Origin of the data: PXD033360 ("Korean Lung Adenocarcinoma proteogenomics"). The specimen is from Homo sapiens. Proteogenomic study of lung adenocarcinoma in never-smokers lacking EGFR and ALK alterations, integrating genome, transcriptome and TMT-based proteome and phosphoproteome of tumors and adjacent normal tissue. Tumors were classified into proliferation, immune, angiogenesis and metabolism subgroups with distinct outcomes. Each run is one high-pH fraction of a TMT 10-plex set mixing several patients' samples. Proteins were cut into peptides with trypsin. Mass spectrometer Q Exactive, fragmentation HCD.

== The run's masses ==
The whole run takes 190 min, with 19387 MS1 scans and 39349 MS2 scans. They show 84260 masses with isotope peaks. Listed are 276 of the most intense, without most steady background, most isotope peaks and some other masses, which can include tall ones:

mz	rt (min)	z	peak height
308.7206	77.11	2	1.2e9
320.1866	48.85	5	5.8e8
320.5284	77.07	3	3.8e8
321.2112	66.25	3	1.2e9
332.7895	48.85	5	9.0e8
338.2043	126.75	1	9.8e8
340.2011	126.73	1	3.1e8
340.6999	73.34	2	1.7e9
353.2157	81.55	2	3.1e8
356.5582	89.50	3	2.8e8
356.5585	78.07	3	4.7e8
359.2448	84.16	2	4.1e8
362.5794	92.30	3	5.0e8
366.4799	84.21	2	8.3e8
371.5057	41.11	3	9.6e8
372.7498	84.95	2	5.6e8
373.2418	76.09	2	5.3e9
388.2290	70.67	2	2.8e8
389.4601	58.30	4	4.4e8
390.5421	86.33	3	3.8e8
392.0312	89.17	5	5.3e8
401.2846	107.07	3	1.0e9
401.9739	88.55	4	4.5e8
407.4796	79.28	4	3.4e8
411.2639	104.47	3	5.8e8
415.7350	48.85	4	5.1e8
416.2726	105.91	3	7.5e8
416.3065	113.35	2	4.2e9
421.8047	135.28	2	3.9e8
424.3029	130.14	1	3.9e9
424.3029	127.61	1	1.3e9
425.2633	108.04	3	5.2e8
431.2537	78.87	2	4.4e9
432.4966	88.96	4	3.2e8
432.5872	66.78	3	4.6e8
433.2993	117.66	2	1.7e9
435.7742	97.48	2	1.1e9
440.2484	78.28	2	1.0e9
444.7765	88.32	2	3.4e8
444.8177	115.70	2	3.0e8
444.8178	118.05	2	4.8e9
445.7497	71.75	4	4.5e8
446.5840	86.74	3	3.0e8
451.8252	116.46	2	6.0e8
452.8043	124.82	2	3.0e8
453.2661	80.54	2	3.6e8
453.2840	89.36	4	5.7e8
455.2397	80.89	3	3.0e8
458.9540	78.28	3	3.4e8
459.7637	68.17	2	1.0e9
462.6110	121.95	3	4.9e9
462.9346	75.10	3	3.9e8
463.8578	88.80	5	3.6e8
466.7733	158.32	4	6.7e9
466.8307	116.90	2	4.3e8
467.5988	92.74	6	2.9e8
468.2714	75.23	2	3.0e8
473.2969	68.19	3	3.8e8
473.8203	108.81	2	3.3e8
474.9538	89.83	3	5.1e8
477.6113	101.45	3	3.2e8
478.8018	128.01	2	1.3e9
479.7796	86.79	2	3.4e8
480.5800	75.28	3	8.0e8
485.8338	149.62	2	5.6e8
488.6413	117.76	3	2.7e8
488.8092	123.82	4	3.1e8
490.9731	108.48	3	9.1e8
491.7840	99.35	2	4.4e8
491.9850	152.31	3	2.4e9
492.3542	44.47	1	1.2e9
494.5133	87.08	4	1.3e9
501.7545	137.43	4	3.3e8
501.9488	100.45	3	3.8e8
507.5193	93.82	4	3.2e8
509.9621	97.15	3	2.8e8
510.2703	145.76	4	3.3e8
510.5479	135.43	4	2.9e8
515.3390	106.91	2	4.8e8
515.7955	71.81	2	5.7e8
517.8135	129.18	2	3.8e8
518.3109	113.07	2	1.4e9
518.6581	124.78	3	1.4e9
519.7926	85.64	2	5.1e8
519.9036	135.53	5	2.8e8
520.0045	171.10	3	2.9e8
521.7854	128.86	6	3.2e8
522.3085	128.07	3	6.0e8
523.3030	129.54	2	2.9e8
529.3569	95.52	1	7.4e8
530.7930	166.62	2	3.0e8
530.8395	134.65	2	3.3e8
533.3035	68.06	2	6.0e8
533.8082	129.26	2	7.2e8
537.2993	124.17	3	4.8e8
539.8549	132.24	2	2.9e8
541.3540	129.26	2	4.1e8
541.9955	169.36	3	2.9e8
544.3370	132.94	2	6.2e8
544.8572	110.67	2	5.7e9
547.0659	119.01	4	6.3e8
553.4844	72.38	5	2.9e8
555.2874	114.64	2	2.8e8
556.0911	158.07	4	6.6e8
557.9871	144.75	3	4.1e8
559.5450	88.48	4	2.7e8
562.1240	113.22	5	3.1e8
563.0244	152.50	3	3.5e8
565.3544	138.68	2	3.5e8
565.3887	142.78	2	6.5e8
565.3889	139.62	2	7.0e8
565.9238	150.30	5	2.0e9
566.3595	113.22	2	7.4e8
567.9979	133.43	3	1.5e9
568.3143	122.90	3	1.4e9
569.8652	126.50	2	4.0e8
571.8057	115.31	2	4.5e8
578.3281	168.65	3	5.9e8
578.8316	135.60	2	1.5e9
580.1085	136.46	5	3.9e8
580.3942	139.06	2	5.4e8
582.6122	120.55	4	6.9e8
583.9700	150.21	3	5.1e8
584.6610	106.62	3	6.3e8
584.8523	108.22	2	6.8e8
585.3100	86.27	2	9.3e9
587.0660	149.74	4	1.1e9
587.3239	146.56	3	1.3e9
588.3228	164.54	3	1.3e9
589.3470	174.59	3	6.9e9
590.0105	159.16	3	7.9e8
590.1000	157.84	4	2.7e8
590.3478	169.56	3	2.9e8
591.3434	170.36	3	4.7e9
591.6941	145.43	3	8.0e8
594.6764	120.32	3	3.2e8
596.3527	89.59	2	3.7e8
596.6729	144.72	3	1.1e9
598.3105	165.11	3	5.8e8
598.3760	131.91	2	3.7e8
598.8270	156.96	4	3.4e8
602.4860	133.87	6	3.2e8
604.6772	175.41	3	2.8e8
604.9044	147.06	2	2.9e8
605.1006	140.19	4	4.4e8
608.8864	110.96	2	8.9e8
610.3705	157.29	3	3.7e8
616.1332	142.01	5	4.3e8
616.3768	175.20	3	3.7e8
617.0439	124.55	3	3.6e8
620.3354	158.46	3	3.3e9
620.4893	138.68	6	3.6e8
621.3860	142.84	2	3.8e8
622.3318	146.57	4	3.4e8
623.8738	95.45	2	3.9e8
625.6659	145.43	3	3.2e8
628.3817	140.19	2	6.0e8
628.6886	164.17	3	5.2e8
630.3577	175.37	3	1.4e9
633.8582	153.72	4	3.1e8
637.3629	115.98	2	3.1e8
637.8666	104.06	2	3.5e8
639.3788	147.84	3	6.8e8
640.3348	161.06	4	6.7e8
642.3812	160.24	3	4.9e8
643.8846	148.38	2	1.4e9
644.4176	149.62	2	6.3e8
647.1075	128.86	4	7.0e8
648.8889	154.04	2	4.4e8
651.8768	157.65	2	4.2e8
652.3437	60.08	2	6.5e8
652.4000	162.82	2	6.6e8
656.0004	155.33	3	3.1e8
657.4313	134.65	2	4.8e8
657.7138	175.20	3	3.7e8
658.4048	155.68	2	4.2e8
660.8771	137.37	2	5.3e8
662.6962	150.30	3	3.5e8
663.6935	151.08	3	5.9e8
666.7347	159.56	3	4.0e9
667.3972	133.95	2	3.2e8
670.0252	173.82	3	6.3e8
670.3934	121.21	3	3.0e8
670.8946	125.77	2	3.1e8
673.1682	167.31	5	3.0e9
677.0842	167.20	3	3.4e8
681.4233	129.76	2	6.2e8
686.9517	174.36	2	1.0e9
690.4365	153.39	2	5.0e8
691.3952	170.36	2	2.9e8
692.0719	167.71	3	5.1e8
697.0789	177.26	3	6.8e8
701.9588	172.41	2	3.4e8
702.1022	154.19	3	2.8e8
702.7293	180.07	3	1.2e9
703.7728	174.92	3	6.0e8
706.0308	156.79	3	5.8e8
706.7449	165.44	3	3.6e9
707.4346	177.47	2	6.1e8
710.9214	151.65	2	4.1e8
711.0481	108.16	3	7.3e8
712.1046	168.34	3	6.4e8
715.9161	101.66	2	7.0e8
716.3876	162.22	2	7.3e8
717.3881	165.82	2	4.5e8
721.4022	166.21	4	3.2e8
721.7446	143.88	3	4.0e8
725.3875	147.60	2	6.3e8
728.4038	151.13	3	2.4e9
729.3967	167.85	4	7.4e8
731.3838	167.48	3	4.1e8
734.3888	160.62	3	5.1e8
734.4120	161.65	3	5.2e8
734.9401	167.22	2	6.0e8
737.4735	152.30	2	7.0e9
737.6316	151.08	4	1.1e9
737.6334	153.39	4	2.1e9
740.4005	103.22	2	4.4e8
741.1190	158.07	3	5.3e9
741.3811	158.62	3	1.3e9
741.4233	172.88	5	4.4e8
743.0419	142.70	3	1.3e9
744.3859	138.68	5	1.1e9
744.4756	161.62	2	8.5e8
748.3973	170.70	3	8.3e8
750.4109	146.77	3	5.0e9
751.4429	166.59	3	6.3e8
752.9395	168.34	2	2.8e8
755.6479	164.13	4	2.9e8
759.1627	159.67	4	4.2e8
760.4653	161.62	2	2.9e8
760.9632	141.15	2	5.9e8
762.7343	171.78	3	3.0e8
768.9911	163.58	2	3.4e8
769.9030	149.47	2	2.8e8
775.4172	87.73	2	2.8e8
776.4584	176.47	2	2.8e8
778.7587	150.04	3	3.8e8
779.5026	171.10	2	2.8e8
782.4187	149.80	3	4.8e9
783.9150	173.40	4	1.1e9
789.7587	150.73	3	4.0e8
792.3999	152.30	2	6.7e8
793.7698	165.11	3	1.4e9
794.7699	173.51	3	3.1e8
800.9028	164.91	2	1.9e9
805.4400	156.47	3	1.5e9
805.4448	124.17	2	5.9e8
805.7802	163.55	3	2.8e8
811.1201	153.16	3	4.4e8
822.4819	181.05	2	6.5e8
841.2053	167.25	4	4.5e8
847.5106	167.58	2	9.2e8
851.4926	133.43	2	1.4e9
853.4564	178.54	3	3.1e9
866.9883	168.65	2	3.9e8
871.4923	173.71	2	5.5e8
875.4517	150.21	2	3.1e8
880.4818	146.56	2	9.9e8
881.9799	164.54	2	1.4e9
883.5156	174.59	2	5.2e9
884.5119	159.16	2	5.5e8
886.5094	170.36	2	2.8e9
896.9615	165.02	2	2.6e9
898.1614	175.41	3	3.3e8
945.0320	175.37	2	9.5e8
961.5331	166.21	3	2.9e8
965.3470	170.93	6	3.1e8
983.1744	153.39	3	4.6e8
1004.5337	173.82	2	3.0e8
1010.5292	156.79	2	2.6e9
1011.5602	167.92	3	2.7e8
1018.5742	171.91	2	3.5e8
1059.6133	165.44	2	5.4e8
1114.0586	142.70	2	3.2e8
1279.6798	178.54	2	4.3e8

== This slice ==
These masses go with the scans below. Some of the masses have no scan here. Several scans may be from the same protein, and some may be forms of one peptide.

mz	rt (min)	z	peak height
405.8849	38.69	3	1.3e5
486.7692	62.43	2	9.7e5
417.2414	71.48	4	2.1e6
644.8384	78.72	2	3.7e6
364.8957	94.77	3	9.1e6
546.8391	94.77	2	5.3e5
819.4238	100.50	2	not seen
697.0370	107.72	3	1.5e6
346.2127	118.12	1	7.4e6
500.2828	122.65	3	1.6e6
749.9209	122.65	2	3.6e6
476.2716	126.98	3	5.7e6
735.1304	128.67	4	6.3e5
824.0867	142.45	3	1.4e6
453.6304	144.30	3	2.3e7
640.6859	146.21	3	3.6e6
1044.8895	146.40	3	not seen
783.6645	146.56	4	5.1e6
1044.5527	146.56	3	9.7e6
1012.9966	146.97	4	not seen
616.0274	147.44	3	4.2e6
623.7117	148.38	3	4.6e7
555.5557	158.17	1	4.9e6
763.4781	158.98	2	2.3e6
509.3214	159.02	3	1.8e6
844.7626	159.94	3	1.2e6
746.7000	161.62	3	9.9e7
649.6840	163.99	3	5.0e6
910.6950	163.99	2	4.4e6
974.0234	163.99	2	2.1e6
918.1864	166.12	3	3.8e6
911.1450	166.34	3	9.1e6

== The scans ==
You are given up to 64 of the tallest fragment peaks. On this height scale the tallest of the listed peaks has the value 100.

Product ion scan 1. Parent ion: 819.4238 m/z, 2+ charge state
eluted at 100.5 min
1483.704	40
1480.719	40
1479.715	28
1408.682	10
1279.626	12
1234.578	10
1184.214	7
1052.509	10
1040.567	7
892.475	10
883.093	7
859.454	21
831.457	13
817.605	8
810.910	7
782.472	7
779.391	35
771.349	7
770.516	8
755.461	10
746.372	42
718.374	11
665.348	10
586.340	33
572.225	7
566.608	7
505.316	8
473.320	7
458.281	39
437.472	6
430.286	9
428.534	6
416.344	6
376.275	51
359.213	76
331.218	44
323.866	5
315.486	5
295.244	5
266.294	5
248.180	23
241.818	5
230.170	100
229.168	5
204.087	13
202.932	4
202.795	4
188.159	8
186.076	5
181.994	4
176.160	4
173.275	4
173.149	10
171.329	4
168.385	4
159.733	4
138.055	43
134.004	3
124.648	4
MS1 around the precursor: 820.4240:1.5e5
Peptide call: (+229.16)-EVQC(+57.02)INC(+57.02)EK(+229.16) [99%]
Fragment matches: 376.275 -> y1, 505.316 -> y2, 665.348 -> y3, 779.391 -> y4, 892.475 -> y5, 1052.509 -> y6, 1279.626 -> y8, 359.213 -> b1, 458.281 -> b2, 586.340 -> b3, 746.372 -> b4, 859.454 -> b5, 331.218 -> a1, 430.286 -> a2, 718.374 -> a4, 831.457 -> a5, 810.910 -> precursor-NH3²⁺, 230.170 -> intact tag

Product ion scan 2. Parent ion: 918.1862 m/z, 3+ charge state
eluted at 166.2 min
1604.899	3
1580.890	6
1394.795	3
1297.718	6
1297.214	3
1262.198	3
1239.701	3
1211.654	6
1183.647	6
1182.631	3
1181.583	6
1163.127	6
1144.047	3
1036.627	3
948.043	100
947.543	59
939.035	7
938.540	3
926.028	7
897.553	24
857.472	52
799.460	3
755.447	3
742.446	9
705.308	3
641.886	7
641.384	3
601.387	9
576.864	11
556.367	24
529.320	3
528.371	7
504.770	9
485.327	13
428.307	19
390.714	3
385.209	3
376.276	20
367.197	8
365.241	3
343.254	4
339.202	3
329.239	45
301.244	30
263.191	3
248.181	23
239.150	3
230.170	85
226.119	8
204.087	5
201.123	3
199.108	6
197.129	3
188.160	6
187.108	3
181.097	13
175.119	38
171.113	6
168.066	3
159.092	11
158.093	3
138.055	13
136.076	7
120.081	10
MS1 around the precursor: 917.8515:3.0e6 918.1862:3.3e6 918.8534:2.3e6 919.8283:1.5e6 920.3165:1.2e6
Peptide call: (+229.16)-VVGAWDPTVSVEEVRPQITALVR with an M+2 precursor [99%]
Fragment matches: 175.119 -> y1, 897.553 -> y8, 576.864 -> y10²⁺, 641.384 -> y11²⁺, 755.447 -> y13²⁺, 947.543 -> y17²⁺, 1211.654 -> y22²⁺, 329.239 -> b1, 428.307 -> b2, 485.327 -> b3, 556.367 -> b4, 742.446 -> b5, 857.472 -> b6, 1182.631 -> b20²⁺, 158.093 -> y1-NH3, 1036.627 -> y9-NH3, 938.540 -> y17-H2O²⁺, 939.035 -> y17-NH3²⁺, 301.244 -> a1, 528.371 -> a4, 171.113 -> internal PT-CO, 181.097 -> internal PT-H2O, 187.108 -> internal VS, 199.108 -> internal PT, 201.123 -> internal TV, 226.119 -> internal PQ, 339.202 -> internal PQI, 385.209 -> internal PTVS, 159.092 -> imm(W), 230.170 -> intact tag, 641.886 -> y11²⁺ iso1, 948.043 -> y17²⁺ iso1

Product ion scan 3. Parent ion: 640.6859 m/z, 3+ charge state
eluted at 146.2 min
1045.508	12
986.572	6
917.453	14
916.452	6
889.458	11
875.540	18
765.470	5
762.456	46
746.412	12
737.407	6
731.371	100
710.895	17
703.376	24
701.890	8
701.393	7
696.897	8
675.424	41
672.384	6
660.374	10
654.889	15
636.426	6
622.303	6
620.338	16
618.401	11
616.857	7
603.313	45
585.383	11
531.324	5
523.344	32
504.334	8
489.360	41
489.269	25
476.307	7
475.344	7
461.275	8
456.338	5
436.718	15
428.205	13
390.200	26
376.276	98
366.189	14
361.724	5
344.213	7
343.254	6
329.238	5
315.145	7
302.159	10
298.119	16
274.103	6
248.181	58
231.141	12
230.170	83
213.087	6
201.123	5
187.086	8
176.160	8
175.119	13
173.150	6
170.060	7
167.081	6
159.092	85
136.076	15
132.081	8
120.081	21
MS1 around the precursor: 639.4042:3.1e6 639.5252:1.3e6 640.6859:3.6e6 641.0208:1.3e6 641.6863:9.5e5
Peptide call: (+229.16)-C(+57.02)VNQWQLSGELK(+229.16) [99%]
Fragment matches: 376.276 -> y1, 489.360 -> y2, 618.401 -> y3, 675.424 -> y4, 762.456 -> y5, 875.540 -> y6, 390.200 -> b1, 489.269 -> b2, 603.313 -> b3, 731.371 -> b4, 917.453 -> b5, 1045.508 -> b6, 986.572 -> y7-NH3, 461.275 -> a2, 703.376 -> a4, 889.458 -> a5, 201.123 -> internal LS, 274.103 -> internal SGE, 315.145 -> internal QW, 159.092 -> imm(W), 230.170 -> intact tag

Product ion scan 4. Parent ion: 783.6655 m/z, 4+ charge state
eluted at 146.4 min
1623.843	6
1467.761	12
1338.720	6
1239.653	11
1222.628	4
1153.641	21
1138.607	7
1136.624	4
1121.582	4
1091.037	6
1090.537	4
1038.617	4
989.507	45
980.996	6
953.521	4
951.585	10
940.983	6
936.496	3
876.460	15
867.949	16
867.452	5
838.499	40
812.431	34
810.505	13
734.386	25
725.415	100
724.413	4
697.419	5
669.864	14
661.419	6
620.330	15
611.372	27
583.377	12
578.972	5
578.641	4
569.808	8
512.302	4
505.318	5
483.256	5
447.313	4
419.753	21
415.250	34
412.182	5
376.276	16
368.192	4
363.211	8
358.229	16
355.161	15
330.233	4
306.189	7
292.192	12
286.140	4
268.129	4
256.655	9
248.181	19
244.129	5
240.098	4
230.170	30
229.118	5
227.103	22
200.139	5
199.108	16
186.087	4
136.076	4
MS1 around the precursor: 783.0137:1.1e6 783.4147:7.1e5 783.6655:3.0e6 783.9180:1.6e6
Peptide call: (+229.16)-QGPVNLLSDPEQGVEVTGQYEREK(+229.16) with an M+1 precursor [99%]
Fragment matches: 376.276 -> y1, 505.318 -> y2, 661.419 -> y3, 953.521 -> y5, 1138.607 -> y7, 569.808 -> y7²⁺, 1239.653 -> y8, 620.330 -> y8²⁺, 1338.720 -> y9, 669.864 -> y9²⁺, 1467.761 -> y10, 734.386 -> y10²⁺, 1623.843 -> y12, 812.431 -> y12²⁺, 876.460 -> y13²⁺, 940.983 -> y14²⁺, 989.507 -> y15²⁺, 1090.537 -> y17²⁺, 358.229 -> b1, 415.250 -> b2, 512.302 -> b3, 611.372 -> b4, 725.415 -> b5, 838.499 -> b6, 951.585 -> b7, 1038.617 -> b8, 1153.641 -> b9, 936.496 -> y5-NH3, 1121.582 -> y7-NH3, 1222.628 -> y8-NH3, 867.452 -> y13-H2O²⁺, 867.949 -> y13-NH3²⁺, 980.996 -> y15-NH3²⁺, 1136.624 -> b9-NH3, 330.233 -> a1, 583.377 -> a4, 697.419 -> a5, 810.505 -> a6, 186.087 -> internal QG, 199.108 -> internal PE-CO, 227.103 -> internal PE, 229.118 -> internal VE, 268.129 -> internal GVE-H2O, 286.140 -> internal GVE, 355.161 -> internal PEQ, 368.192 -> internal GPVN, 412.182 -> internal PEQG, 136.076 -> imm(Y), 230.170 -> intact tag, 1091.037 -> y17²⁺ iso1

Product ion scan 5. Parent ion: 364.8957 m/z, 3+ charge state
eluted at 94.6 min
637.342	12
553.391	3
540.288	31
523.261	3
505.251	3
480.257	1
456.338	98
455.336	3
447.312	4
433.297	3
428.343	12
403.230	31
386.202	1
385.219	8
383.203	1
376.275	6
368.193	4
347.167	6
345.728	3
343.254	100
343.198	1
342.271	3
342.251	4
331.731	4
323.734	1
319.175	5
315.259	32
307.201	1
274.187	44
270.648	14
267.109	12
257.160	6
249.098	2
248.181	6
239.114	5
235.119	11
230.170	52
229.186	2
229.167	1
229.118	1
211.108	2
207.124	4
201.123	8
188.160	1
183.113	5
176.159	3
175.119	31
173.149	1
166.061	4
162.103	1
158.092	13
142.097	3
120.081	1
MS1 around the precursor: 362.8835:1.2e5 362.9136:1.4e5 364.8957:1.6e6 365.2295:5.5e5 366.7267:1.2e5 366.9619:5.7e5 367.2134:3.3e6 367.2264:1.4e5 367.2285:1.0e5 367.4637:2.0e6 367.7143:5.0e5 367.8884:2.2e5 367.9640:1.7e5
Peptide call: (+229.16)-LLPHEVR [99%]
Fragment matches: 175.119 -> y1, 274.187 -> y2, 403.230 -> y3, 540.288 -> y4, 270.648 -> y4²⁺, 637.342 -> y5, 319.175 -> y5²⁺, 343.254 -> b1, 456.338 -> b2, 553.391 -> b3, 345.728 -> b4²⁺, 158.092 -> y1-NH3, 257.160 -> y2-NH3, 385.219 -> y3-H2O, 386.202 -> y3-NH3, 523.261 -> y4-NH3, 315.259 -> a1, 428.343 -> a2, 201.123 -> internal EV-CO, 207.124 -> internal PH-CO, 211.108 -> internal EV-H2O, 229.118 -> internal EV, 235.119 -> internal PH, 239.114 -> internal HE-CO, 249.098 -> internal HE-H2O, 267.109 -> internal HE, 230.170 -> intact tag

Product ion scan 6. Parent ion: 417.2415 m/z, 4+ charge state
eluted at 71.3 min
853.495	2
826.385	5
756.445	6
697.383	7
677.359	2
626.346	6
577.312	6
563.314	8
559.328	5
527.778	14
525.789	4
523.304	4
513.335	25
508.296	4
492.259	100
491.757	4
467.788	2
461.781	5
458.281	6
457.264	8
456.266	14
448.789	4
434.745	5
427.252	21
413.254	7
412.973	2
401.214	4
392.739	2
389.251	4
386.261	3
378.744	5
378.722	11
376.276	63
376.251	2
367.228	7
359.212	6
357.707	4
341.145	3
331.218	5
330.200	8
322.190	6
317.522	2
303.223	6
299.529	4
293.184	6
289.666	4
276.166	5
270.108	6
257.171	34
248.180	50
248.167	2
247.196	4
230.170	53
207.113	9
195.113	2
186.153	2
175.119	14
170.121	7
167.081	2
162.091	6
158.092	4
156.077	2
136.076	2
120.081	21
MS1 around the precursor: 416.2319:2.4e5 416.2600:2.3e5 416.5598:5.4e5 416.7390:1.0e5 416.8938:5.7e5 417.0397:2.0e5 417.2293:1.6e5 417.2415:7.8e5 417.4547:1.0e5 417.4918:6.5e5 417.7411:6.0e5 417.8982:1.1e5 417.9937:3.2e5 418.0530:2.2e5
Peptide call: (+229.16)-EAGRAPGDAVHK(+229.16) [99%]
Fragment matches: 376.276 -> y1, 513.335 -> y2, 257.171 -> y2²⁺, 359.212 -> b1, 322.190 -> b4²⁺, 357.707 -> b5²⁺, 434.745 -> b7²⁺, 492.259 -> b8²⁺, 527.778 -> b9²⁺, 577.312 -> b10²⁺, 626.346 -> b4-NH3, 697.383 -> b5-NH3, 331.218 -> a1, 270.108 -> internal PGD, 341.145 -> internal APGD, 230.170 -> intact tag

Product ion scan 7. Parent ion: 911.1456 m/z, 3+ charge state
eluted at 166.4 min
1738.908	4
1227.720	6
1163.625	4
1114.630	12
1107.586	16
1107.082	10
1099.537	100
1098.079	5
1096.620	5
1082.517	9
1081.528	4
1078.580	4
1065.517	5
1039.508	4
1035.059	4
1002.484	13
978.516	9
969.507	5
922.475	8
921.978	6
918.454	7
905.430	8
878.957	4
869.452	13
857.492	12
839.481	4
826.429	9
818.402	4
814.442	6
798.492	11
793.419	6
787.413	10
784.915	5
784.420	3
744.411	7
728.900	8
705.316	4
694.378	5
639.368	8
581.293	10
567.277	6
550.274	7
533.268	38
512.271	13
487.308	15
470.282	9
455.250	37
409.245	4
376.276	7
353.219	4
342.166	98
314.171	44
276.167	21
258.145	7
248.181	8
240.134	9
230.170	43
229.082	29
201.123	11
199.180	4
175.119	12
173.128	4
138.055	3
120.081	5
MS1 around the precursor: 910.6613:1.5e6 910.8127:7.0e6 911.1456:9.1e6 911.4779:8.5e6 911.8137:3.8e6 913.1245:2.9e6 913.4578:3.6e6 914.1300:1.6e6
Peptide call: (+42.01)-ADLLGSILSSM(+15.99)EK(+229.16)PPSLGDQETR [90%]
Fragment matches: 175.119 -> y1, 276.167 -> y2, 533.268 -> y4, 705.316 -> y6, 818.402 -> y7, 905.430 -> y8, 1002.484 -> y9, 1099.537 -> y10, 550.274 -> y10²⁺, 728.900 -> y11²⁺, 793.419 -> y12²⁺, 229.082 -> b2, 342.166 -> b3, 455.250 -> b4, 512.271 -> b5, 1081.528 -> y10-H2O, 1082.517 -> y10-NH3, 784.420 -> y12-H2O²⁺, 784.915 -> y12-NH3²⁺, 581.293 -> b6-H2O, 694.378 -> b7-H2O, 314.171 -> a3, 173.128 -> internal SI-CO, 201.123 -> internal SI, 240.134 -> internal LGS-H2O, 258.145 -> internal LGS, 487.308 -> internal EK(+229.16), 567.277 -> internal PPSLGD, 230.170 -> intact tag

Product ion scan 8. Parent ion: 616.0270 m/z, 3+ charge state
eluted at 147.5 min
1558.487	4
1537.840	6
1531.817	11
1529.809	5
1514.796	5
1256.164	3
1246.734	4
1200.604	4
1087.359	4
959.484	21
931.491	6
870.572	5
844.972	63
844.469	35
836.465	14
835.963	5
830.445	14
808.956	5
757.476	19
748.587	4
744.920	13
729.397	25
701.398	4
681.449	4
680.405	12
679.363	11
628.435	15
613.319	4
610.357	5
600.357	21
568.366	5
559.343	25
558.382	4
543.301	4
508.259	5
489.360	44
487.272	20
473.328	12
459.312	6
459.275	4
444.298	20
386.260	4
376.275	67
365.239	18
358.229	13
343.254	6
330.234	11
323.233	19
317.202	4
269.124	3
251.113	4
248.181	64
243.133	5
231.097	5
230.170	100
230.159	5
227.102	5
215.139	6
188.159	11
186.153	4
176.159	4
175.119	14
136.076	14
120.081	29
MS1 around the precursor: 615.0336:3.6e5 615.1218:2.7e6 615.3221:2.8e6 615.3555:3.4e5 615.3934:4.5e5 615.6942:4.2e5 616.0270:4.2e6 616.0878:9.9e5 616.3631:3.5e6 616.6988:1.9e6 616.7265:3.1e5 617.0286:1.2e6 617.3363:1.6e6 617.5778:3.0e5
Peptide call: (+229.16)-QELETELERLK(+229.16) [99%]
Fragment matches: 376.275 -> y1, 489.360 -> y2, 323.233 -> y3²⁺, 444.298 -> y5²⁺, 559.343 -> y7²⁺, 680.405 -> y9²⁺, 744.920 -> y10²⁺, 358.229 -> b1, 487.272 -> b2, 600.357 -> b3, 729.397 -> b4, 830.445 -> b5, 959.484 -> b6, 679.363 -> b9²⁺, 628.435 -> y3-NH3, 757.476 -> y4-NH3, 330.234 -> a1, 459.275 -> a2, 701.398 -> a4, 931.491 -> a6, 610.357 -> precursor-NH3³⁺, 215.139 -> internal EL-CO, 231.097 -> internal ET, 243.133 -> internal EL, 230.170 -> intact tag

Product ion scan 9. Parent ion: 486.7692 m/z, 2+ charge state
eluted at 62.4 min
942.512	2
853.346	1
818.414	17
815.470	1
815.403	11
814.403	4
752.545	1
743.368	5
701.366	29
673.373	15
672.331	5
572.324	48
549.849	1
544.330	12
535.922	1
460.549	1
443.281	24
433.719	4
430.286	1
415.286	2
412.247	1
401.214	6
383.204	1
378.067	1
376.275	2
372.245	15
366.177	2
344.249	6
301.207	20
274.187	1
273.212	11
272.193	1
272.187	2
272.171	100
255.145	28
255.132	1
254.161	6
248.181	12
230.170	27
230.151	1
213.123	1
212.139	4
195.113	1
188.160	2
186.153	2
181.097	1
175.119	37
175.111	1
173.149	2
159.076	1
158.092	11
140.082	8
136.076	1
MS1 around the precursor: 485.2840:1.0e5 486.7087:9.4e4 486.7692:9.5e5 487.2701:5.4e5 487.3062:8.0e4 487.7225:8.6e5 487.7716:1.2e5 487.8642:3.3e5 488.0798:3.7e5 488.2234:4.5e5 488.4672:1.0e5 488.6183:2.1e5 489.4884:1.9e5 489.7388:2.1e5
Peptide call: (+229.16)-AAAEEPR [80%]; else anything else [20%]
Fragment matches: 175.119 -> y1, 272.171 -> y2, 401.214 -> y3, 672.331 -> y6, 301.207 -> b1, 372.245 -> b2, 443.281 -> b3, 572.324 -> b4, 701.366 -> b5, 158.092 -> y1-NH3, 254.161 -> y2-H2O, 255.145 -> y2-NH3, 383.204 -> y3-H2O, 273.212 -> a1, 344.249 -> a2, 415.286 -> a3, 544.330 -> a4, 673.373 -> a5, 230.170 -> intact tag

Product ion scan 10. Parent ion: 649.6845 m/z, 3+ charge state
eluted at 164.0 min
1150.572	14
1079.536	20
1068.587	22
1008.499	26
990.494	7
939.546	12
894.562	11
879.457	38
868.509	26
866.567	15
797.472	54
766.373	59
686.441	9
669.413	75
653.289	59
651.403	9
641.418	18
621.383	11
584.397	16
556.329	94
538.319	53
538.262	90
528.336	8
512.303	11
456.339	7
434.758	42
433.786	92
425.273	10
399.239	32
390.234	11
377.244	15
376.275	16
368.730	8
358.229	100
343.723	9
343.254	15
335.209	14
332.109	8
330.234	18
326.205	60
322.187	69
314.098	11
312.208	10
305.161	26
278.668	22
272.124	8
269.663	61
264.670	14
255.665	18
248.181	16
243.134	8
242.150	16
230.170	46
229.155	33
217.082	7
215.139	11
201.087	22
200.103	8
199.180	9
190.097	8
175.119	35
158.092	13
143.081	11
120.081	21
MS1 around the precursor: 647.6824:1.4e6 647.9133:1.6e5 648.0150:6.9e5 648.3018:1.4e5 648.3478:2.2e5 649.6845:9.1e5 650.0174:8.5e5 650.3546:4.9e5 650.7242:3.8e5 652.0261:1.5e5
Peptide call: (+229.16)-QPTLQAAELIDSEFR [99%]
Fragment matches: 175.119 -> y1, 322.187 -> y2, 538.262 -> y4, 653.289 -> y5, 766.373 -> y6, 879.457 -> y7, 1008.499 -> y8, 1079.536 -> y9, 1150.572 -> y10, 358.229 -> b1, 556.329 -> b3, 669.413 -> b4, 797.472 -> b5, 868.509 -> b6, 939.546 -> b7, 1068.587 -> b8, 158.092 -> y1-NH3, 305.161 -> y2-NH3, 990.494 -> y8-H2O, 538.319 -> b3-H2O, 651.403 -> b4-H2O, 330.234 -> a1, 528.336 -> a3, 641.418 -> a4, 143.081 -> internal AA, 200.103 -> internal QA, 201.087 -> internal AE, 215.139 -> internal TL, 217.082 -> internal SE, 242.150 -> internal LQ, 243.134 -> internal EL, 272.124 -> internal AAE, 314.098 -> internal DSE-H2O, 332.109 -> internal DSE, 120.081 -> imm(F), 230.170 -> intact tag

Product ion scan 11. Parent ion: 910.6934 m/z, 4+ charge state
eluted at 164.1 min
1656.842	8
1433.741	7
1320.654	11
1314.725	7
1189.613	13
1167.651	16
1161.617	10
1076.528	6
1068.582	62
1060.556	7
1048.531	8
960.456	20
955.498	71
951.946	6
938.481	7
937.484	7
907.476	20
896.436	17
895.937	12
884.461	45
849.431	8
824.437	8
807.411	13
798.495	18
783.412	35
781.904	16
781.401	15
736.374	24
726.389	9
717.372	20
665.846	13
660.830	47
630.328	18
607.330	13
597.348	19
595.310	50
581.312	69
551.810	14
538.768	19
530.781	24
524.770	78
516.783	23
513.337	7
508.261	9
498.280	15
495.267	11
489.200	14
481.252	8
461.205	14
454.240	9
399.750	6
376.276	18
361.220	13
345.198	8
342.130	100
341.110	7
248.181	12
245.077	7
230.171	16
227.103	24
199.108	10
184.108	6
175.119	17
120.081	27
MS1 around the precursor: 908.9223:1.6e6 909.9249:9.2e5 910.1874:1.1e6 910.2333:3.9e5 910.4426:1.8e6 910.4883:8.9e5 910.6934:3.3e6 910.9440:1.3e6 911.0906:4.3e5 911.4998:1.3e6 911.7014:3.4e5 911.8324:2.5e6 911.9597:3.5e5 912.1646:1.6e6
Peptide call: (+229.16)-DYVEAM(+15.99)WLMLQNDEPEDFVIATGEVHSVR with an M+1 precursor [70%]; else (+229.16)-DYVEAMWLM(+15.99)LQNDEPEDFVIATGEVHSVR with an M+1 precursor [20%]
These differ only in where the modification sits.
Fragment matches for the leading candidate: 175.119 -> y1, 361.220 -> y3, 498.280 -> y4, 597.348 -> y5, 726.389 -> y6, 783.412 -> y7, 884.461 -> y8, 955.498 -> y9, 1068.582 -> y10, 1167.651 -> y11, 1314.725 -> y12, 345.198 -> b1, 508.261 -> b2, 607.330 -> b3, 736.374 -> b4, 807.411 -> b5, 481.252 -> y4-NH3, 937.484 -> y9-H2O, 1076.528 -> b7-CH4SO, 1189.613 -> b8-CH4SO, 1320.654 -> b9-CH4SO, 1433.741 -> b10-CH4SO, 342.130 -> internal DEP, 489.200 -> internal PEDF, 120.081 -> imm(F), 230.171 -> intact tag, 938.481 -> y9-H2O iso1

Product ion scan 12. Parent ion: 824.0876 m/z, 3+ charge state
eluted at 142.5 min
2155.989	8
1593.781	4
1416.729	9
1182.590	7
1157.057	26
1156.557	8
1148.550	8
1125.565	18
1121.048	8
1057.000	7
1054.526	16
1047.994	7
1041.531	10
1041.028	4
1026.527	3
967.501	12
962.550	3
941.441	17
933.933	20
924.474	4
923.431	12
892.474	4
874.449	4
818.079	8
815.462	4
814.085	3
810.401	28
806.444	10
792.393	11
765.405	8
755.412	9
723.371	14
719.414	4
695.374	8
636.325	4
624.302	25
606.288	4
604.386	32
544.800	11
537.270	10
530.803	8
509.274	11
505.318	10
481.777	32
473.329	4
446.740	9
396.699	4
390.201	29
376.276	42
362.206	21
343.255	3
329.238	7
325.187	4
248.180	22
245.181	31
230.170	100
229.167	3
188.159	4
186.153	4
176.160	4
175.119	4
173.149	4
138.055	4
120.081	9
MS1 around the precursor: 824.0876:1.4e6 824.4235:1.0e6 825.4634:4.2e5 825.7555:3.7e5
Peptide call: (+229.16)-C(+57.02)FSVSMLAGPNDRSDVEK(+229.16) [99%]
Fragment matches: 376.276 -> y1, 505.318 -> y2, 604.386 -> y3, 719.414 -> y4, 806.444 -> y5, 962.550 -> y6, 481.777 -> y6²⁺, 1416.729 -> y11, 765.405 -> y12²⁺, 874.449 -> y14²⁺, 967.501 -> y16²⁺, 1041.028 -> y17²⁺, 390.201 -> b1, 537.270 -> b2, 624.302 -> b3, 723.371 -> b4, 810.401 -> b5, 941.441 -> b6, 1054.526 -> b7, 1125.565 -> b8, 1182.590 -> b9, 933.933 -> b15²⁺, 1047.994 -> b17²⁺, 636.325 -> y9-NH3²⁺, 606.288 -> b3-H2O, 792.393 -> b5-H2O, 923.431 -> b6-H2O, 362.206 -> a1, 509.274 -> a2, 695.374 -> a4, 1026.527 -> a7, 818.079 -> precursor-H2O³⁺, 120.081 -> imm(F), 230.170 -> intact tag, 1041.531 -> y17²⁺ iso1

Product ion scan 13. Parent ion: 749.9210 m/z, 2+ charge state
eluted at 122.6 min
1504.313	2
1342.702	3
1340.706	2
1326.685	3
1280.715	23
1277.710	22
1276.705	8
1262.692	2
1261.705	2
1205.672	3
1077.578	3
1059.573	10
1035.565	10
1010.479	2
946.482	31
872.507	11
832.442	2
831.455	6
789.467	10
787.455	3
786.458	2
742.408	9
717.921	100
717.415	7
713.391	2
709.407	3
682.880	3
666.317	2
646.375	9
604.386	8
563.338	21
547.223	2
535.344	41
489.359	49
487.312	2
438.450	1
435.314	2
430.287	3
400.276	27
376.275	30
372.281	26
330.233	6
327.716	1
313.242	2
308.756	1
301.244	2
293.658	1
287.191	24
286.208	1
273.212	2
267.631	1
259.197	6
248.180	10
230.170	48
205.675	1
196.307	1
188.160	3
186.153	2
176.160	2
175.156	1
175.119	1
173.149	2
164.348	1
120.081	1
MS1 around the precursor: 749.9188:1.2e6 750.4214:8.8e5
Peptide call: (+229.16)-GLYM(+15.99)ANDLK(+229.16) [99%]
Fragment matches: 376.275 -> y1, 489.359 -> y2, 604.386 -> y3, 789.467 -> y5, 287.191 -> b1, 400.276 -> b2, 563.338 -> b3, 1010.479 -> b7, 872.507 -> y6-CH4SO, 1035.565 -> y7-CH4SO, 646.375 -> b4-CH4SO, 717.415 -> b5-CH4SO, 831.455 -> b6-CH4SO, 946.482 -> b7-CH4SO, 1059.573 -> b8-CH4SO, 259.197 -> a1, 372.281 -> a2, 535.344 -> a3, 717.921 -> precursor-CH4SO²⁺, 230.170 -> intact tag

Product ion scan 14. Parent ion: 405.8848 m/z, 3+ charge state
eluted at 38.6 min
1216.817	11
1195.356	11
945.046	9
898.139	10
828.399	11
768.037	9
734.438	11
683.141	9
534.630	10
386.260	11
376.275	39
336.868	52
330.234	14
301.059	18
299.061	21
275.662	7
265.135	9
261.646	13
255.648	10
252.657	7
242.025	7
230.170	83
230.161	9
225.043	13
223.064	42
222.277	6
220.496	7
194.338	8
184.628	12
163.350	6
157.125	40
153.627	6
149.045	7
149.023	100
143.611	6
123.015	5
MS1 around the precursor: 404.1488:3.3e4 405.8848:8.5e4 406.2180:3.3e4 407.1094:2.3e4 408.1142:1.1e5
Peptide call: none found

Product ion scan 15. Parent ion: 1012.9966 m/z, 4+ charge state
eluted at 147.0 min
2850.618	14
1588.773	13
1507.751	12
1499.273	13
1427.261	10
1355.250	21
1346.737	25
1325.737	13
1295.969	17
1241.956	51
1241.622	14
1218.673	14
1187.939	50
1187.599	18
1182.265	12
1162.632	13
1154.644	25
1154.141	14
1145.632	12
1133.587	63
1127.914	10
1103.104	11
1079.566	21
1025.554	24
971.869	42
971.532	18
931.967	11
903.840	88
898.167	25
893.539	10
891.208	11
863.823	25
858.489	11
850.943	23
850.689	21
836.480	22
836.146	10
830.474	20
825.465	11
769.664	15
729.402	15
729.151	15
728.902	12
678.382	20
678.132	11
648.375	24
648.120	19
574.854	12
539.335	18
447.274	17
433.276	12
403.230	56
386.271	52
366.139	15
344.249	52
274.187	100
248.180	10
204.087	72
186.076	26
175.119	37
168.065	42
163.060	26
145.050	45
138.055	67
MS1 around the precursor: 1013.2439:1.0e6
Peptide call: (+229.16)-RPPLAELAALN(+1540.53)LSGSRLDEVR with an M+2 precursor [90%]
Fragment matches: 175.119 -> y1, 274.187 -> y2, 403.230 -> y3, 386.271 -> b1, 893.539 -> b6, 447.274 -> b6²⁺, 539.335 -> b8²⁺, 574.854 -> b9²⁺, 138.055 -> HexNAc fragment oxonium, 168.065 -> HexNAc-2H2O oxonium, 186.076 -> HexNAc-H2O oxonium, 204.087 -> HexNAc oxonium, 366.139 -> HexHexNAc oxonium, 678.132 -> Y1⁴⁺, 728.902 -> Y2⁴⁺, 836.146 -> Y0³⁺, 903.840 -> Y1³⁺, 971.532 -> Y2³⁺, 1025.554 -> Y3³⁺, 1079.566 -> Y4³⁺, 1133.587 -> Y5³⁺, 1355.250 -> Y1²⁺, 678.382 -> Y1⁴⁺ iso1, 729.151 -> Y2⁴⁺ iso1, 729.402 -> Y2⁴⁺ iso2, 836.480 -> Y0³⁺ iso1, 971.869 -> Y2³⁺ iso1

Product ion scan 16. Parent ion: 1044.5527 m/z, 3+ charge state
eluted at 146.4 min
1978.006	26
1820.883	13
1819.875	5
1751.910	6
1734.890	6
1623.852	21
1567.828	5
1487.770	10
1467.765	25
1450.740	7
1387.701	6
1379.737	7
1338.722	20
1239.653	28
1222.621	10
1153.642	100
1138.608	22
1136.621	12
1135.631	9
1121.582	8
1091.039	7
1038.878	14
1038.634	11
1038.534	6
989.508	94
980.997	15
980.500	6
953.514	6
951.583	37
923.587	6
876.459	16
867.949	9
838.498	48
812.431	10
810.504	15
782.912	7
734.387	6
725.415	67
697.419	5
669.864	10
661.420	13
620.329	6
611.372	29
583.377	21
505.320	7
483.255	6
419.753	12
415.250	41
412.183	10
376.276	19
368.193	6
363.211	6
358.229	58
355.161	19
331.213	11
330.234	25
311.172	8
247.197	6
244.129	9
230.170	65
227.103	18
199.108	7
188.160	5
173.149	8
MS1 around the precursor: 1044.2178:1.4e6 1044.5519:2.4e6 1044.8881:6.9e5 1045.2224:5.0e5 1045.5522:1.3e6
Peptide call: (+229.16)-QGPVNLLSDPEQGVEVTGQYEREK(+229.16) with an M+1 precursor [99%]
Fragment matches: 376.276 -> y1, 505.320 -> y2, 661.420 -> y3, 331.213 -> y3²⁺, 1138.608 -> y7, 1239.653 -> y8, 620.329 -> y8²⁺, 1338.722 -> y9, 669.864 -> y9²⁺, 1467.765 -> y10, 734.387 -> y10²⁺, 1623.852 -> y12, 812.431 -> y12²⁺, 1751.910 -> y13, 876.459 -> y13²⁺, 1978.006 -> y15, 989.508 -> y15²⁺, 358.229 -> b1, 415.250 -> b2, 611.372 -> b4, 725.415 -> b5, 838.498 -> b6, 951.583 -> b7, 1153.642 -> b9, 1379.737 -> b11, 1121.582 -> y7-NH3, 1222.621 -> y8-NH3, 1450.740 -> y10-NH3, 1734.890 -> y13-NH3, 867.949 -> y13-NH3²⁺, 980.500 -> y15-H2O²⁺, 980.997 -> y15-NH3²⁺, 1135.631 -> b9-H2O, 1136.621 -> b9-NH3, 330.234 -> a1, 583.377 -> a4, 697.419 -> a5, 810.504 -> a6, 923.587 -> a7, 199.108 -> internal PE-CO, 227.103 -> internal PE, 311.172 -> internal PVN, 355.161 -> internal PEQ, 368.193 -> internal GPVN, 412.183 -> internal PEQG, 230.170 -> intact tag

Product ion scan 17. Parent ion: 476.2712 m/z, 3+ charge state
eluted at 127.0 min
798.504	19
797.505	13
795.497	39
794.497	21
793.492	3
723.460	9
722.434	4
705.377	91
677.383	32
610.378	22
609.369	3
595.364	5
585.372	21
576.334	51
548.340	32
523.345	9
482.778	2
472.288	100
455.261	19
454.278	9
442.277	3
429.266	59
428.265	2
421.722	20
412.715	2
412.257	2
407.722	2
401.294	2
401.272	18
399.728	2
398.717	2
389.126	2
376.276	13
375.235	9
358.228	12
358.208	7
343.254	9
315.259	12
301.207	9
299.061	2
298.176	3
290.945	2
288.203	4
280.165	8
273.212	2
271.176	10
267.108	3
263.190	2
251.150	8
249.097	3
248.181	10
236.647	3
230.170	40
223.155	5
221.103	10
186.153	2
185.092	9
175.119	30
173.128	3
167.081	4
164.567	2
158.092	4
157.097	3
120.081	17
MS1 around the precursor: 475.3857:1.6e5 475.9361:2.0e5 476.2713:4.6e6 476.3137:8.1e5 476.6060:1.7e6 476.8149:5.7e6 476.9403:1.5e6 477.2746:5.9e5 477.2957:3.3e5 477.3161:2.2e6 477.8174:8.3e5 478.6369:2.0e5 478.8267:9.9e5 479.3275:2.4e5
Peptide call: (+229.16)-AGAFEHLPSLR [99%]
Fragment matches: 175.119 -> y1, 288.203 -> y2, 375.235 -> y3, 472.288 -> y4, 236.647 -> y4²⁺, 585.372 -> y5, 722.434 -> y6, 301.207 -> b1, 358.228 -> b2, 429.266 -> b3, 576.334 -> b4, 705.377 -> b5, 421.722 -> b6²⁺, 158.092 -> y1-NH3, 271.176 -> y2-NH3, 358.208 -> y3-NH3, 454.278 -> y4-H2O, 455.261 -> y4-NH3, 412.715 -> b6-H2O²⁺, 273.212 -> a1, 401.272 -> a3, 548.340 -> a4, 677.383 -> a5, 157.097 -> internal PS-CO, 167.081 -> internal PS-H2O, 185.092 -> internal PS, 223.155 -> internal HL-CO, 249.097 -> internal EH-H2O, 251.150 -> internal HL, 267.108 -> internal EH, 280.165 -> internal LPS-H2O, 298.176 -> internal LPS, 120.081 -> imm(F), 230.170 -> intact tag

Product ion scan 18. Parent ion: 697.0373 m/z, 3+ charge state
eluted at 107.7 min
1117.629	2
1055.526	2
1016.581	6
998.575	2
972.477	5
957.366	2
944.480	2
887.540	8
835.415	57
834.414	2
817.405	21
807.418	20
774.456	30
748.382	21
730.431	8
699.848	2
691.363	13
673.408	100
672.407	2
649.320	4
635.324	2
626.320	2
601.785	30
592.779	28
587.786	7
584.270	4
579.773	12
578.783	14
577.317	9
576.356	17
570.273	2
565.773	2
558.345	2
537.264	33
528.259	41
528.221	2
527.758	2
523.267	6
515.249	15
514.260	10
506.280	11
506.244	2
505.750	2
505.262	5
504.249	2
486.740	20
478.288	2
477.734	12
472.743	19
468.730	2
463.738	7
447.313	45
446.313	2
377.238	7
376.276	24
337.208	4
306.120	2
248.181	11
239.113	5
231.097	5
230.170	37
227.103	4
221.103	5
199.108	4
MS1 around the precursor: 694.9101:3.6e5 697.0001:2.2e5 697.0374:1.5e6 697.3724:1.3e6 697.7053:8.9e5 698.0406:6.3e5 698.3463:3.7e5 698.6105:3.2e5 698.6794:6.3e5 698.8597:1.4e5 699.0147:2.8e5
Peptide call: (+229.16)-FEANGSHTEITPEAK(+229.16) [99%]
Fragment matches: 376.276 -> y1, 447.313 -> y2, 576.356 -> y3, 673.408 -> y4, 337.208 -> y4²⁺, 774.456 -> y5, 887.540 -> y6, 1016.581 -> y7, 1117.629 -> y8, 377.238 -> b1, 506.280 -> b2, 577.317 -> b3, 691.363 -> b4, 748.382 -> b5, 835.415 -> b6, 972.477 -> b7, 486.740 -> b7²⁺, 537.264 -> b8²⁺, 601.785 -> b9²⁺, 558.345 -> y3-H2O, 998.575 -> y7-H2O, 817.405 -> b6-H2O, 477.734 -> b7-H2O²⁺, 528.259 -> b8-H2O²⁺, 592.779 -> b9-H2O²⁺, 649.320 -> b10-H2O²⁺, 699.848 -> b11-H2O²⁺, 478.288 -> a2, 807.418 -> a6, 944.480 -> a7, 199.108 -> internal TP, 221.103 -> internal HT-H2O, 227.103 -> internal PE, 231.097 -> internal TE, 239.113 -> internal HT, 230.170 -> intact tag

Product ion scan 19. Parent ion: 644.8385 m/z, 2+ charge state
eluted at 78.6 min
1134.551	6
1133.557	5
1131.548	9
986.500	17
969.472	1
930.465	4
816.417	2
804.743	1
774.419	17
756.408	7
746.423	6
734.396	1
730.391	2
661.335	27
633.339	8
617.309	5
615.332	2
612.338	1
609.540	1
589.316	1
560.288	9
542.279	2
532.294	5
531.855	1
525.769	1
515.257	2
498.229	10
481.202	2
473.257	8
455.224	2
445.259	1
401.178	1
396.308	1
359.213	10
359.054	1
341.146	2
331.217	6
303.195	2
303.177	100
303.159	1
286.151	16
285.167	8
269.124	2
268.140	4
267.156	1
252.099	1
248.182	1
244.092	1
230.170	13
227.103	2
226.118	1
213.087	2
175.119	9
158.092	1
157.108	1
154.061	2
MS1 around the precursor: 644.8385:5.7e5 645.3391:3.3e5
Peptide call: (+229.16)-ENSTIPDQR [99%]
Fragment matches: 175.119 -> y1, 303.177 -> y2, 515.257 -> y4, 816.417 -> y7, 930.465 -> y8, 359.213 -> b1, 473.257 -> b2, 560.288 -> b3, 661.335 -> b4, 774.419 -> b5, 986.500 -> b7, 157.108 -> y1-H2O, 158.092 -> y1-NH3, 285.167 -> y2-H2O, 286.151 -> y2-NH3, 401.178 -> y3-NH3, 498.229 -> y4-NH3, 542.279 -> b3-H2O, 756.408 -> b5-H2O, 969.472 -> b7-NH3, 331.217 -> a1, 445.259 -> a2, 532.294 -> a3, 633.339 -> a4, 746.423 -> a5, 213.087 -> internal PD, 244.092 -> internal DQ, 341.146 -> internal PDQ, 230.170 -> intact tag

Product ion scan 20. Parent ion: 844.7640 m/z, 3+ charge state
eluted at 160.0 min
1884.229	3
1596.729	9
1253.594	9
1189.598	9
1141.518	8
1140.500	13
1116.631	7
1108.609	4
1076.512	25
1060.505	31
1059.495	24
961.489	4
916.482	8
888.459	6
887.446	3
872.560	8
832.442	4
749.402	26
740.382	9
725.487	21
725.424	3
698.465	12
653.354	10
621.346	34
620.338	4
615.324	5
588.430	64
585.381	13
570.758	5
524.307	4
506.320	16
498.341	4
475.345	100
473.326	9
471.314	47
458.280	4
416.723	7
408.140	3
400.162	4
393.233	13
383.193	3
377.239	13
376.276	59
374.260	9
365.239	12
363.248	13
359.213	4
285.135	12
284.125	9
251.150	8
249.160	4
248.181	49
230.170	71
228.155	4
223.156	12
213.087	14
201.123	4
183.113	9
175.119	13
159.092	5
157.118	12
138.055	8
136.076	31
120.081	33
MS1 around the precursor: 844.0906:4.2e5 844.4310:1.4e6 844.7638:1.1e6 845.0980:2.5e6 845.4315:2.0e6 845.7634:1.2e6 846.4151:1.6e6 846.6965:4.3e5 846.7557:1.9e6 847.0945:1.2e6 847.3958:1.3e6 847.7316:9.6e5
Peptide call: (+229.16)-YLDQM(+15.99)EDLYEDFHIVK(+229.16) [99%]
Fragment matches: 376.276 -> y1, 475.345 -> y2, 588.430 -> y3, 725.487 -> y4, 363.248 -> y4²⁺, 872.560 -> y5, 1116.631 -> y7, 393.233 -> b1, 506.320 -> b2, 621.346 -> b3, 749.402 -> b4, 1140.500 -> b7, 1253.594 -> b8, 832.442 -> b5-CH4SO, 961.489 -> b6-CH4SO, 1076.512 -> b7-CH4SO, 1189.598 -> b8-CH4SO, 1596.729 -> b11-CH4SO, 365.239 -> a1, 223.156 -> internal HI-CO, 251.150 -> internal HI, 285.135 -> internal FH, 400.162 -> internal DFH, 408.140 -> internal YED, 120.081 -> imm(F), 136.076 -> imm(Y), 230.170 -> intact tag

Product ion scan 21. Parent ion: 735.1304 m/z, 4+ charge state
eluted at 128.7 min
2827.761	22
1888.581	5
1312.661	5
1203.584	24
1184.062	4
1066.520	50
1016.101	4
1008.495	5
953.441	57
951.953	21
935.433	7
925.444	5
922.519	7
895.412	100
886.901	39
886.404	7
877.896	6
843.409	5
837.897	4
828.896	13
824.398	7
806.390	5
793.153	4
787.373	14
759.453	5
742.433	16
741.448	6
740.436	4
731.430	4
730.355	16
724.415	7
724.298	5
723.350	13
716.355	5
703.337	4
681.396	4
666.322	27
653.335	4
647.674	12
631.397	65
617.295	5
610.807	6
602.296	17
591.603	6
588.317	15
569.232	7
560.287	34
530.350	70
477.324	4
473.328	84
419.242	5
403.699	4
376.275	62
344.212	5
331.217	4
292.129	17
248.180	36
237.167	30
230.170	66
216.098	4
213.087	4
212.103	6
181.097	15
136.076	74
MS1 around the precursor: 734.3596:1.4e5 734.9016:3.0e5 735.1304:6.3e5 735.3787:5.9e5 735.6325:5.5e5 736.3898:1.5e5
Peptide call: (+229.16)-NTDYTELHQQNTDLIYQTGPK(+229.16) [99%]
Fragment matches: 376.275 -> y1, 473.328 -> y2, 237.167 -> y2²⁺, 530.350 -> y3, 631.397 -> y4, 759.453 -> y5, 922.519 -> y6, 344.212 -> b1, 560.287 -> b3, 723.350 -> b4, 824.398 -> b5, 953.441 -> b6, 1066.520 -> b7, 1203.584 -> b8, 602.296 -> b8²⁺, 666.322 -> b9²⁺, 730.355 -> b10²⁺, 787.373 -> b11²⁺, 837.897 -> b12²⁺, 895.412 -> b13²⁺, 951.953 -> b14²⁺, 1008.495 -> b15²⁺, 741.448 -> y5-H2O, 742.433 -> y5-NH3, 806.390 -> b5-H2O, 935.433 -> b6-H2O, 828.896 -> b12-H2O²⁺, 886.404 -> b13-H2O²⁺, 886.901 -> b13-NH3²⁺, 925.444 -> a6, 216.098 -> internal NT, 292.129 -> internal YQ, 136.076 -> imm(Y), 230.170 -> intact tag

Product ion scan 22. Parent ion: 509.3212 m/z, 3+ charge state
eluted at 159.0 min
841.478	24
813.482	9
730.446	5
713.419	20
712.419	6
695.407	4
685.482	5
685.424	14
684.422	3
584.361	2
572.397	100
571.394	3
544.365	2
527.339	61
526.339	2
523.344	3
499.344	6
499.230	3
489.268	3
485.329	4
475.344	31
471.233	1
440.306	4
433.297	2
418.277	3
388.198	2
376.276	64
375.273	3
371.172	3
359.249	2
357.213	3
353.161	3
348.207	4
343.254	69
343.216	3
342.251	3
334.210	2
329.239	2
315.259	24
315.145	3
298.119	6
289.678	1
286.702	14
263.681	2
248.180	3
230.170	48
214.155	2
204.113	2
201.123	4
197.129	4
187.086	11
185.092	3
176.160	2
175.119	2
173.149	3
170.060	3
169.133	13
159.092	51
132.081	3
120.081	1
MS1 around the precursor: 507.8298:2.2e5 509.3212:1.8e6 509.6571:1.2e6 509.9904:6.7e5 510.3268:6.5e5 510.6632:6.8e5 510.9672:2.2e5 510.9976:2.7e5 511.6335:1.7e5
Peptide call: (+229.16)-IPSWQIPVK(+229.16) [99%]
Fragment matches: 376.276 -> y1, 475.344 -> y2, 572.397 -> y3, 286.702 -> y3²⁺, 685.482 -> y4, 343.254 -> b1, 440.306 -> b2, 527.339 -> b3, 713.419 -> b4, 841.478 -> b5, 359.249 -> y1-NH3, 695.407 -> b4-H2O, 315.259 -> a1, 499.344 -> a3, 685.424 -> a4, 813.482 -> a5, 169.133 -> internal PV-CO, 185.092 -> internal PS, 197.129 -> internal PV, 315.145 -> internal WQ, 353.161 -> internal PSW-H2O, 371.172 -> internal PSW, 499.230 -> internal PSWQ, 159.092 -> imm(W), 230.170 -> intact tag

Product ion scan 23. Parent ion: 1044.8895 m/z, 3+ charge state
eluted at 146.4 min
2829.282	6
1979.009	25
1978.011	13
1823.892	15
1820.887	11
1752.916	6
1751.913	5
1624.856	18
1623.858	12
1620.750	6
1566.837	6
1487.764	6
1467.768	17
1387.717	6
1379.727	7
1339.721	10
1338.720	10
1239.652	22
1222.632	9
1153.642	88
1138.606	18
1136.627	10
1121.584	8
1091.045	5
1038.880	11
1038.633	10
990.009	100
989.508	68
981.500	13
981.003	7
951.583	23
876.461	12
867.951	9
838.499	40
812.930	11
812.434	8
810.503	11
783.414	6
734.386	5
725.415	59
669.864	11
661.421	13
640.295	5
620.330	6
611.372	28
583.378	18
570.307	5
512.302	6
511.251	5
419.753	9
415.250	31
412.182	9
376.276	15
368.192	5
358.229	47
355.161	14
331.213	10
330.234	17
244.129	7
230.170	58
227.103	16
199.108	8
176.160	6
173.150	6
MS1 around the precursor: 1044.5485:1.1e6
Peptide call: (+229.16)-QGPVNLLSDPEQGVEVTGQYEREK(+229.16) with an M+2 precursor [99%]
Fragment matches: 376.276 -> y1, 661.421 -> y3, 331.213 -> y3²⁺, 1138.606 -> y7, 1239.652 -> y8, 620.330 -> y8²⁺, 1338.720 -> y9, 669.864 -> y9²⁺, 1467.768 -> y10, 734.386 -> y10²⁺, 1566.837 -> y11, 1623.858 -> y12, 812.434 -> y12²⁺, 1751.913 -> y13, 876.461 -> y13²⁺, 1978.011 -> y15, 989.508 -> y15²⁺, 358.229 -> b1, 415.250 -> b2, 512.302 -> b3, 611.372 -> b4, 725.415 -> b5, 838.499 -> b6, 951.583 -> b7, 1153.642 -> b9, 1379.727 -> b11, 1121.584 -> y7-NH3, 1222.632 -> y8-NH3, 867.951 -> y13-NH3²⁺, 981.003 -> y15-NH3²⁺, 330.234 -> a1, 583.378 -> a4, 810.503 -> a6, 199.108 -> internal PE-CO, 227.103 -> internal PE, 355.161 -> internal PEQ, 368.192 -> internal GPVN, 412.182 -> internal PEQG, 511.251 -> internal PEQGV, 640.295 -> internal PEQGVE, 230.170 -> intact tag, 812.930 -> y12²⁺ iso1, 981.500 -> y15-NH3²⁺ iso1, 990.009 -> y15²⁺ iso1, 1339.721 -> y9 iso1, 1624.856 -> y12 iso1, 1752.916 -> y13 iso1, 1979.009 -> y15 iso1

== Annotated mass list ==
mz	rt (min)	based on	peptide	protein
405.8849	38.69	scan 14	unknown	-
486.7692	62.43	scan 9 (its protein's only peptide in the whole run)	(+229.16)-AAAEEPR (uncertain)	AFF4, if the peptide is right (rests on one peptide)
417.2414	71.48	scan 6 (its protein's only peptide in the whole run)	(+229.16)-EAGRAPGDAVHK(+229.16)	SMAD4 (rests on one peptide)
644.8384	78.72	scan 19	(+229.16)-ENSTIPDQR	MARK3
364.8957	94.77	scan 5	(+229.16)-LLPHEVR	GET3
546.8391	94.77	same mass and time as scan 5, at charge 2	(+229.16)-LLPHEVR	GET3
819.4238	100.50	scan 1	(+229.16)-EVQC(+57.02)INC(+57.02)EK(+229.16)	RCHY1
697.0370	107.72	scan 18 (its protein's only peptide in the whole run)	(+229.16)-FEANGSHTEITPEAK(+229.16)	ANK3 (rests on one peptide)
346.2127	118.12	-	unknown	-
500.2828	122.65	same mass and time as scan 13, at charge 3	(+229.16)-GLYM(+15.99)ANDLK(+229.16)	GSTK1
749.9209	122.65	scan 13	(+229.16)-GLYM(+15.99)ANDLK(+229.16)	GSTK1
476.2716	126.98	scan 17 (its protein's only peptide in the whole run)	(+229.16)-AGAFEHLPSLR	TPBG (rests on one peptide)
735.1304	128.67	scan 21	(+229.16)-NTDYTELHQQNTDLIYQTGPK(+229.16)	GOLGA5
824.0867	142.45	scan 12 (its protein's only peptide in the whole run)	(+229.16)-C(+57.02)FSVSMLAGPNDRSDVEK(+229.16)	UFD1 (rests on one peptide)
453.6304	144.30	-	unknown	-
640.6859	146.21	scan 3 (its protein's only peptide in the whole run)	(+229.16)-C(+57.02)VNQWQLSGELK(+229.16)	THOC6 (rests on one peptide)
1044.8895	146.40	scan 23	(+229.16)-QGPVNLLSDPEQGVEVTGQYEREK(+229.16) with an M+2 precursor	ITIH4
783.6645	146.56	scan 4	(+229.16)-QGPVNLLSDPEQGVEVTGQYEREK(+229.16) with an M+1 precursor	ITIH4
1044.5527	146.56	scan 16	(+229.16)-QGPVNLLSDPEQGVEVTGQYEREK(+229.16) with an M+1 precursor	ITIH4
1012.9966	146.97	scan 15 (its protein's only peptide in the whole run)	(+229.16)-RPPLAELAALN(+1540.53)LSGSRLDEVR with an M+2 precursor	TPBG (rests on one peptide)
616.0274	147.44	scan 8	(+229.16)-QELETELERLK(+229.16)	GOLGA5
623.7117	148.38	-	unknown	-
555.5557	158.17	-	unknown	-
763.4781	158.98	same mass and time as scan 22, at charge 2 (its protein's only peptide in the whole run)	(+229.16)-IPSWQIPVK(+229.16)	PEX14 (rests on one peptide)
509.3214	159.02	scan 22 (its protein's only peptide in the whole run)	(+229.16)-IPSWQIPVK(+229.16)	PEX14 (rests on one peptide)
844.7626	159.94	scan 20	(+229.16)-YLDQM(+15.99)EDLYEDFHIVK(+229.16)	GET3
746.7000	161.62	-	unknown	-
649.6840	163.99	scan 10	(+229.16)-QPTLQAAELIDSEFR	BTAF1
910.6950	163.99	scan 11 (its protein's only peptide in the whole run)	(+229.16)-DYVEAM(+15.99)WLMLQNDEPEDFVIATGEVHSVR with an M+1 precursor (site uncertain)	GMDS (rests on one peptide)
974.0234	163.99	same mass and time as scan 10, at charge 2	(+229.16)-QPTLQAAELIDSEFR	BTAF1
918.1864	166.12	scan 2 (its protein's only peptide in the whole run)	(+229.16)-VVGAWDPTVSVEEVRPQITALVR with an M+2 precursor	GPX7 (rests on one peptide)
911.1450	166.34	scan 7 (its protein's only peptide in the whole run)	(+42.01)-ADLLGSILSSM(+15.99)EK(+229.16)PPSLGDQETR	SPAG7 (rests on one peptide)

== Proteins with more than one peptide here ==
- Scans 5 and 20: 2 peptides of ATPase GET3 (GET3, O43681). These scans cover residues 302-317 and 320-326 of its 348 residues.
- Scans 8 and 21: 2 peptides of Golgin subfamily A member 5 (GOLGA5, Q8TBA6). These scans cover residues 39-59 and 529-539 of its 731 residues.
- Scans 15 and 17: 2 peptides of Trophoblast glycoprotein (TPBG, Q13641). These scans cover residues 114-145 of its 420 residues.